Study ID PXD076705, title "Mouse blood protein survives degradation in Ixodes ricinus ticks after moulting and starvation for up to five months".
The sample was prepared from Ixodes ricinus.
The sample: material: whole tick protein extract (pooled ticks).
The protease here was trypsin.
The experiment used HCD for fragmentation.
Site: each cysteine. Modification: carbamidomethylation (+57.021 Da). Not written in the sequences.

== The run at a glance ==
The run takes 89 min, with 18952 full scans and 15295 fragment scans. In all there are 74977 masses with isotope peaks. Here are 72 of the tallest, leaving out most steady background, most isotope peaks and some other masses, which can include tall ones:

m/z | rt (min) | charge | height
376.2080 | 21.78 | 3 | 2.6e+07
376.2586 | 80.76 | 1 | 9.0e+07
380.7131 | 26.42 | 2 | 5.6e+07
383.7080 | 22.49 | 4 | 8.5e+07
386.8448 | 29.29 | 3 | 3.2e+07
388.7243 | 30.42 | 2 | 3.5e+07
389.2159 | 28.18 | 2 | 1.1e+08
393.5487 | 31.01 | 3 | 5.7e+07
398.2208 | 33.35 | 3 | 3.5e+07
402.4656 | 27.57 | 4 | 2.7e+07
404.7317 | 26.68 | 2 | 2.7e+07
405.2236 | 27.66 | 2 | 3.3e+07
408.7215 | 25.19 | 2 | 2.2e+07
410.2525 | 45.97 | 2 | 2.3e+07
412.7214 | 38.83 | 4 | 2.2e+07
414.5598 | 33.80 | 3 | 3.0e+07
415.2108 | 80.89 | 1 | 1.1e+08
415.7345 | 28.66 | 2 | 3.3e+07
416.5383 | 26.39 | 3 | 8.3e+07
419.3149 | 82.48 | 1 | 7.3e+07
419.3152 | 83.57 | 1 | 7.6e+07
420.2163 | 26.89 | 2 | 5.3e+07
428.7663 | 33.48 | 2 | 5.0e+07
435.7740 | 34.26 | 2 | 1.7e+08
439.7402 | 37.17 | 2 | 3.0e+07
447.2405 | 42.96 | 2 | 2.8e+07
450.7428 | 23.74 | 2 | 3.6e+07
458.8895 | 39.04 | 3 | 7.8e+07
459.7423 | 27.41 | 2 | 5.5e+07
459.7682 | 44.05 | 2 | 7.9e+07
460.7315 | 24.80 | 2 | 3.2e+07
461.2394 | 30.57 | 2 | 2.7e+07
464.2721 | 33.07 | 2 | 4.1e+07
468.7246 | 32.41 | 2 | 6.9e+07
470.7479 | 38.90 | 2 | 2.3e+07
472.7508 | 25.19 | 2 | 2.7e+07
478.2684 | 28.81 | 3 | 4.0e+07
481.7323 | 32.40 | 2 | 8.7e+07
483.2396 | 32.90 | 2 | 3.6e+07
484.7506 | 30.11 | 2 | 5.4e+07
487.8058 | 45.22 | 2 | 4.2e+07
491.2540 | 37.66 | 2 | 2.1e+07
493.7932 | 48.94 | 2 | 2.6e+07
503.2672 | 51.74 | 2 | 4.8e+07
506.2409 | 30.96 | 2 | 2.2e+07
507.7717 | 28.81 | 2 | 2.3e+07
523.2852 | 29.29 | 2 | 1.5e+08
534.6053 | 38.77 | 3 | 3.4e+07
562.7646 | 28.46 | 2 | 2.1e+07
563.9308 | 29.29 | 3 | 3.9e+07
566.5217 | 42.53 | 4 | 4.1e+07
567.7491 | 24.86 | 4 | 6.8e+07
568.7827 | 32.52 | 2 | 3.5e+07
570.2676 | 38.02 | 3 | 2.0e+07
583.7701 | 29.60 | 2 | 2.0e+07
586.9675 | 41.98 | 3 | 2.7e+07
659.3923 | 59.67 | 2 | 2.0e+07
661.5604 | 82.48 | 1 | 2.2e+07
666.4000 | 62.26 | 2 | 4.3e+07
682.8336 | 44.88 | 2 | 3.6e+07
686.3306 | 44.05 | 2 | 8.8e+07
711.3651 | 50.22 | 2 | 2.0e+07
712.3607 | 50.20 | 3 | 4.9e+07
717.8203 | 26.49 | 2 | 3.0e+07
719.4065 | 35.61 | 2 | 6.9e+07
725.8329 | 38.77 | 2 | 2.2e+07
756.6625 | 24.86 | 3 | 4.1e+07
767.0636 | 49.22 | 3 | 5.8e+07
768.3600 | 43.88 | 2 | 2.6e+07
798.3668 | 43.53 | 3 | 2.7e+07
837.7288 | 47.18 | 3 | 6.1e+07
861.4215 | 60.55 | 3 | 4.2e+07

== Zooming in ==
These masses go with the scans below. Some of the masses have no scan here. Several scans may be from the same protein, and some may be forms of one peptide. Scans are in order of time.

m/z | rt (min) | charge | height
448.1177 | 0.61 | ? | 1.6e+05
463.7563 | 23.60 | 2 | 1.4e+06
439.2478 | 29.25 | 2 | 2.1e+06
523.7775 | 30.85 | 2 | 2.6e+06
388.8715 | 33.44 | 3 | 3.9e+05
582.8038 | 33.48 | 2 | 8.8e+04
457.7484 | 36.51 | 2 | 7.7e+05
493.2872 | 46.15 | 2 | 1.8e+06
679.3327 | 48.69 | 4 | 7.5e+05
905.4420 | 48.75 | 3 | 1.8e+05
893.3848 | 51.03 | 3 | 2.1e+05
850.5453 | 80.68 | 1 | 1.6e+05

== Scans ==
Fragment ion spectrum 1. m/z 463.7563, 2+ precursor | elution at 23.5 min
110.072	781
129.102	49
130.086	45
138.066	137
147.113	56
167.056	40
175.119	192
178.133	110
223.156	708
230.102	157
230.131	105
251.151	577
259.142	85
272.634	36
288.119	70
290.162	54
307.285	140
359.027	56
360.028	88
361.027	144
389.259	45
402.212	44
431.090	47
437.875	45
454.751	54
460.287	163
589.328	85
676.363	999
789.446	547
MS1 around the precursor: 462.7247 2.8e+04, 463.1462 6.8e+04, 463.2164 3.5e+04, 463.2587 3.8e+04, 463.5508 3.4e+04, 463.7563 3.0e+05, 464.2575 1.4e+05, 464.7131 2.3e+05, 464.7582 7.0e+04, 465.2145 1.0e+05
Proposed sequence: HLSEALTR
Confidence: almost certain, 99%
Could also be: n/a
Identified fragments:
ion	m/z
imm(H)	110.072
y1	175.119
a2	223.156
b2	251.151
y2-NH3	259.142
int. SEA	288.119
parent-H2O(2+)	454.751
y4	460.287
y5	589.328
y6	676.363
y7	789.446

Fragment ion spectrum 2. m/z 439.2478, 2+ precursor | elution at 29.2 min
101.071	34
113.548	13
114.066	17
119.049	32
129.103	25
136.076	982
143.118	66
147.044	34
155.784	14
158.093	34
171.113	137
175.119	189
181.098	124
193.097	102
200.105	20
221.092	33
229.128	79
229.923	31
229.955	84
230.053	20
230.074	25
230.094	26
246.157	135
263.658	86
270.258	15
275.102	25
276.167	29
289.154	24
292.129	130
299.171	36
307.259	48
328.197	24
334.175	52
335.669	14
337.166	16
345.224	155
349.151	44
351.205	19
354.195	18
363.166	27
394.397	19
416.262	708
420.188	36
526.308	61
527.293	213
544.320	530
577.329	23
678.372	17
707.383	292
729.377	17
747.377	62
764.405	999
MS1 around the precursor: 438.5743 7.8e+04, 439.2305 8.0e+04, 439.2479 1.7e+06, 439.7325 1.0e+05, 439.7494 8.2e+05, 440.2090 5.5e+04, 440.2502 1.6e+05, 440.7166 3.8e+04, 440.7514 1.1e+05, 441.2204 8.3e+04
Proposed sequence: LGYQAVAR
Confidence: almost certain, 99%
Could also be: n/a
Identified fragments:
ion	m/z
imm(Q)	101.071
imm(Y)	136.076
a2	143.118
y1-NH3	158.093
b2	171.113
y1	175.119
int. GY-CO	193.097
int. QA	200.105
int. GY	221.092
y2-NH3	229.128
y2	246.157
int. YQ	292.129
int. QAV	299.171
y3-NH3	328.197
b3	334.175
y3	345.224
int. GYQ	349.151
y6(2+)	354.195
int. YQA	363.166
y4	416.262
int. GYQA	420.188
y5-NH3	527.293
y5	544.320
y6	707.383
y7-NH3	747.377
y7	764.405

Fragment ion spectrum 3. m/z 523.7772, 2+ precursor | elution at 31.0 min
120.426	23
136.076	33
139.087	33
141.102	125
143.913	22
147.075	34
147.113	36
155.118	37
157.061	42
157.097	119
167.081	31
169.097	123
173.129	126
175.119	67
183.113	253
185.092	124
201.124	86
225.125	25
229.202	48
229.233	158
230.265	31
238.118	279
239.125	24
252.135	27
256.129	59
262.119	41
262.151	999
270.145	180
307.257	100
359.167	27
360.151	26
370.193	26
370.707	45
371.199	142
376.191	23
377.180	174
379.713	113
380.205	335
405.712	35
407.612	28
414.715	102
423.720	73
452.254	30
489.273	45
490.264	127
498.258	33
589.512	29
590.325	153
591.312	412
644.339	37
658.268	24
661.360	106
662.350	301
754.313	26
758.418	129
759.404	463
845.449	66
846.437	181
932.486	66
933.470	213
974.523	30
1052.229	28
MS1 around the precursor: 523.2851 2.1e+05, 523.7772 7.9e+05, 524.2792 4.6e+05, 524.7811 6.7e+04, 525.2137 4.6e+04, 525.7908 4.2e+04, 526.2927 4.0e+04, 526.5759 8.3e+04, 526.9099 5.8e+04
Proposed sequence: ISSPEAVTSR
Confidence: highly likely, 95%
Could also be: n/a
Identified fragments:
ion	m/z
int. SP-CO	157.097
int. SP-H2O	167.081
a2	173.129
y1	175.119
b2-H2O	183.113
int. SP	185.092
b2	201.124
y2	262.151
b3-H2O	270.145
y7-H2O(2+)	371.199
y7(2+)	380.205
y8-H2O(2+)	414.715
y8(2+)	423.720
int. PEAVT	498.258
y6-H2O	644.339
y6	662.350
y7	759.404
y8	846.437
y9	933.470

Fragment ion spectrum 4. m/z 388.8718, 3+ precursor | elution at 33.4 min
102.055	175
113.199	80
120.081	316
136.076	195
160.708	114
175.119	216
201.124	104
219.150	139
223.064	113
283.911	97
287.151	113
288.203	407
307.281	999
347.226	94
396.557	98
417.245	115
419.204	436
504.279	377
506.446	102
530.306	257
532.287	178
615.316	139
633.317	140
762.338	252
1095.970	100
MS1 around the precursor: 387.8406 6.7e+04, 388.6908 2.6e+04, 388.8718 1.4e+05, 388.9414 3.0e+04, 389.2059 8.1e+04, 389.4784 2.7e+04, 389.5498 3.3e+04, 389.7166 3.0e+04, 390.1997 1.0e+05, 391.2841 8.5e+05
Proposed sequence: FRDIESEIR
Confidence: almost certain, 99%
Could also be: n/a
Identified fragments:
ion	m/z
imm(E)	102.055
imm(F)	120.081
y1	175.119
b2-NH3	287.151
y2	288.203
y3	417.245
b3	419.204
y4	504.279
b4	532.287
y5	633.317

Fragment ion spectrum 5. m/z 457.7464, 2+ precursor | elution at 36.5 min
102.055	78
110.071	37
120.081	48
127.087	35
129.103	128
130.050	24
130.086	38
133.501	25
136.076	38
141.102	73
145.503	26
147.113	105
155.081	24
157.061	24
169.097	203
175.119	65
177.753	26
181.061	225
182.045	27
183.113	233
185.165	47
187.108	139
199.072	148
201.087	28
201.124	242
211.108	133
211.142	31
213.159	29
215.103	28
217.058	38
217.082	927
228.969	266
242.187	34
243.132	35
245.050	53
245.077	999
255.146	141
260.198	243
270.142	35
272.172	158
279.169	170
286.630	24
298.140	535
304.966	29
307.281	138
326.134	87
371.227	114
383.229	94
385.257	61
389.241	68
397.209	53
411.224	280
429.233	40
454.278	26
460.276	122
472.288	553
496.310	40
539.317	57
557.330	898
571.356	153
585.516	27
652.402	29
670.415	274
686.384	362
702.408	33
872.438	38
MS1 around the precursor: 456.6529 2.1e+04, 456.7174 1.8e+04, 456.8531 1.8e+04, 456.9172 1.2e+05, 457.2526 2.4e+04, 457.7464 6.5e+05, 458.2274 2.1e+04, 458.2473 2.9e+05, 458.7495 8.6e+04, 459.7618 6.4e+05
Proposed sequence: DELPAELK
Confidence: almost certain, 98%
Could also be: n/a
Identified fragments:
ion	m/z
imm(E)	102.055
y1-H2O	129.103
y1-NH3	130.086
int. PA-CO	141.102
y1	147.113
int. PA	169.097
int. AE	201.087
int. LP	211.142
a2	217.082
y2-H2O	242.187
int. EL	243.132
b2	245.077
y2	260.198
y5(2+)	279.169
int. PAE	298.140
y3-H2O	371.227
y3	389.241
int. ELPA	411.224
y4	460.276
y5-H2O	539.317
y5	557.330
y6-H2O	652.402
y6	670.415

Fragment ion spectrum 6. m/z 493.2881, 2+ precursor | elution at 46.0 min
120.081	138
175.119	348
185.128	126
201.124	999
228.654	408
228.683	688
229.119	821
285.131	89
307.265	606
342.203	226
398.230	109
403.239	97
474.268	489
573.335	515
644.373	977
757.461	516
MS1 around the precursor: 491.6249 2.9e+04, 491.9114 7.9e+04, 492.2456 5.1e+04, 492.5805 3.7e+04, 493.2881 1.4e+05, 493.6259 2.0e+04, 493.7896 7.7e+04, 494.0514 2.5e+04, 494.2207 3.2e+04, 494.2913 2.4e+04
Proposed sequence: DLLAVAVER
Confidence: almost certain, 99%
Could also be: n/a
Identified fragments:
ion	m/z
y1	175.119
int. LA	185.128
a2	201.124
b2	229.119
b3	342.203
y4	474.268
y5	573.335
y6	644.373
y7	757.461

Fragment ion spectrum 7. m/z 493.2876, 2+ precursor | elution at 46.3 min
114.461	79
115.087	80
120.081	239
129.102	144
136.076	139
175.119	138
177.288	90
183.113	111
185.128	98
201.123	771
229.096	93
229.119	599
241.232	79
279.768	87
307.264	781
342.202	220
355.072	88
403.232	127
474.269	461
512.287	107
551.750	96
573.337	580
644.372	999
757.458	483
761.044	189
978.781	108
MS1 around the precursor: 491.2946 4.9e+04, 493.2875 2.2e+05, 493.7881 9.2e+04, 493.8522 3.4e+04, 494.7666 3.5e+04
Same precursor as scan 6 and at about the same time. The peaks in common include that scan's b2, b3, y1, y4, y5, y6 and y7.
Proposed sequence: DLLAVAVER
Confidence: almost certain, 99%
Could also be: n/a
Identified fragments:
ion	m/z
y1	175.119
int. LA	185.128
a2	201.123
b2	229.119
b3	342.202
y3	403.232
y4	474.269
y5	573.337
y6	644.372
y7	757.458

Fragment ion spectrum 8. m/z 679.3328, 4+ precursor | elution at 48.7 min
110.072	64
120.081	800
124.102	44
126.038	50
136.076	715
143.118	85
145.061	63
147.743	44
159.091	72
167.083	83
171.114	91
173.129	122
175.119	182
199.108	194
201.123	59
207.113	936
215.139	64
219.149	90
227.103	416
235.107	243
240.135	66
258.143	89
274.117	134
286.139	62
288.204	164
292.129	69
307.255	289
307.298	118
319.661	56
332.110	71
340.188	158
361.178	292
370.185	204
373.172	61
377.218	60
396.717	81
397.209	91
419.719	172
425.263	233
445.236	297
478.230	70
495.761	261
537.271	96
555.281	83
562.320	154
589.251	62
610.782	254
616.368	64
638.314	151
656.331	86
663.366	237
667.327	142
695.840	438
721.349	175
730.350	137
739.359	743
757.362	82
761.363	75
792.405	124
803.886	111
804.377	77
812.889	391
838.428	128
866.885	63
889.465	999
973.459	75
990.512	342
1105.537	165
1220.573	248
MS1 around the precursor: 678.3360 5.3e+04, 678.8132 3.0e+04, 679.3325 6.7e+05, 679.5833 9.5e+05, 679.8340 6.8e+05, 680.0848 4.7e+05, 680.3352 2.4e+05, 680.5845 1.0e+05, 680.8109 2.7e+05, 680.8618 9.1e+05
Proposed sequence: AYPELGSATTVFSGLDDTPETHHLR
Confidence: almost certain, 99%
Could also be: n/a
Identified fragments:
ion	m/z
imm(H)	110.072
imm(F)	120.081
imm(Y)	136.076
int. LG-CO	143.118
int. GS	145.061
int. LG	171.114
int. TV-CO	173.129
y1	175.119
int. TP	199.108
int. TV	201.123
a2	207.113
int. PE	227.103
b2	235.107
int. LGS-H2O	240.135
int. LGS	258.143
int. FSG-H2O	274.117
int. GLD	286.139
y2	288.204
int. FSG	292.129
int. DDT	332.110
int. PEL	340.188
int. SGLD	373.172
int. PELG	397.209
y3	425.263
y7(2+)	445.236
y8(2+)	495.761
int. PELGSA	555.281
y4	562.320
y10(2+)	610.782
y5	663.366
y11(2+)	667.327
y12(2+)	695.840
y13-H2O(2+)	730.350
y13(2+)	739.359
y6	792.405
y14-H2O(2+)	803.886
y14-NH3(2+)	804.377
y14(2+)	812.889
y7	889.465
b10-H2O	973.459
y8	990.512
y9	1105.537
y10	1220.573

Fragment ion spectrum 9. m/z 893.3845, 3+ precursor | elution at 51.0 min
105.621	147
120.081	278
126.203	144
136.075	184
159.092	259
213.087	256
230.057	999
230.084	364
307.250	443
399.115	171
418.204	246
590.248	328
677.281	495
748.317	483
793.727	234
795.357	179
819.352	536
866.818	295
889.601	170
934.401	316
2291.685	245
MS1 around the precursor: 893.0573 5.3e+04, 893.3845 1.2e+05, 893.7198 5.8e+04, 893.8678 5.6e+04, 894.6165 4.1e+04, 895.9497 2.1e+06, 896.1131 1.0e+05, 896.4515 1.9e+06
Proposed sequence: none found

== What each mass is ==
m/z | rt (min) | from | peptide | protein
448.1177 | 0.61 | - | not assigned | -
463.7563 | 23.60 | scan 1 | HLSEALTR | Putative conserved secreted protein (V5ID45)
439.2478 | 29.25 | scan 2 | LGYQAVAR | Putative conserved secreted protein (V5ID45)
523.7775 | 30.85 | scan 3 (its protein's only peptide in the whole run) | ISSPEAVTSR | Uncharacterized protein (V5I1U8) (rests on one peptide)
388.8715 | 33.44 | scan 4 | FRDIESEIR | EF-hand domain-containing protein (A0A0K8RJF7)
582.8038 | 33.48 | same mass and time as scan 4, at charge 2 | FRDIESEIR | EF-hand domain-containing protein (A0A0K8RJF7)
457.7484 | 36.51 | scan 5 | DELPAELK | Putative conserved secreted protein (V5ID45)
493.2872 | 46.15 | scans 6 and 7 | DLLAVAVER | Putative conserved secreted protein (V5ID45)
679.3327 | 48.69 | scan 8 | AYPELGSATTVFSGLDDTPETHHLR | Putative conserved secreted protein (V5ID45)
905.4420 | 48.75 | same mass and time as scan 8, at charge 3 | AYPELGSATTVFSGLDDTPETHHLR | Putative conserved secreted protein (V5ID45)
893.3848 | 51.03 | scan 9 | not assigned | -
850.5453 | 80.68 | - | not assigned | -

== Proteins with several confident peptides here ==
- Scans 1, 2, 5, 6, 7 and 8: 5 peptides of Putative conserved secreted protein (V5ID45). These scans cover residues 32-39 and 146-195 of its 204 residues.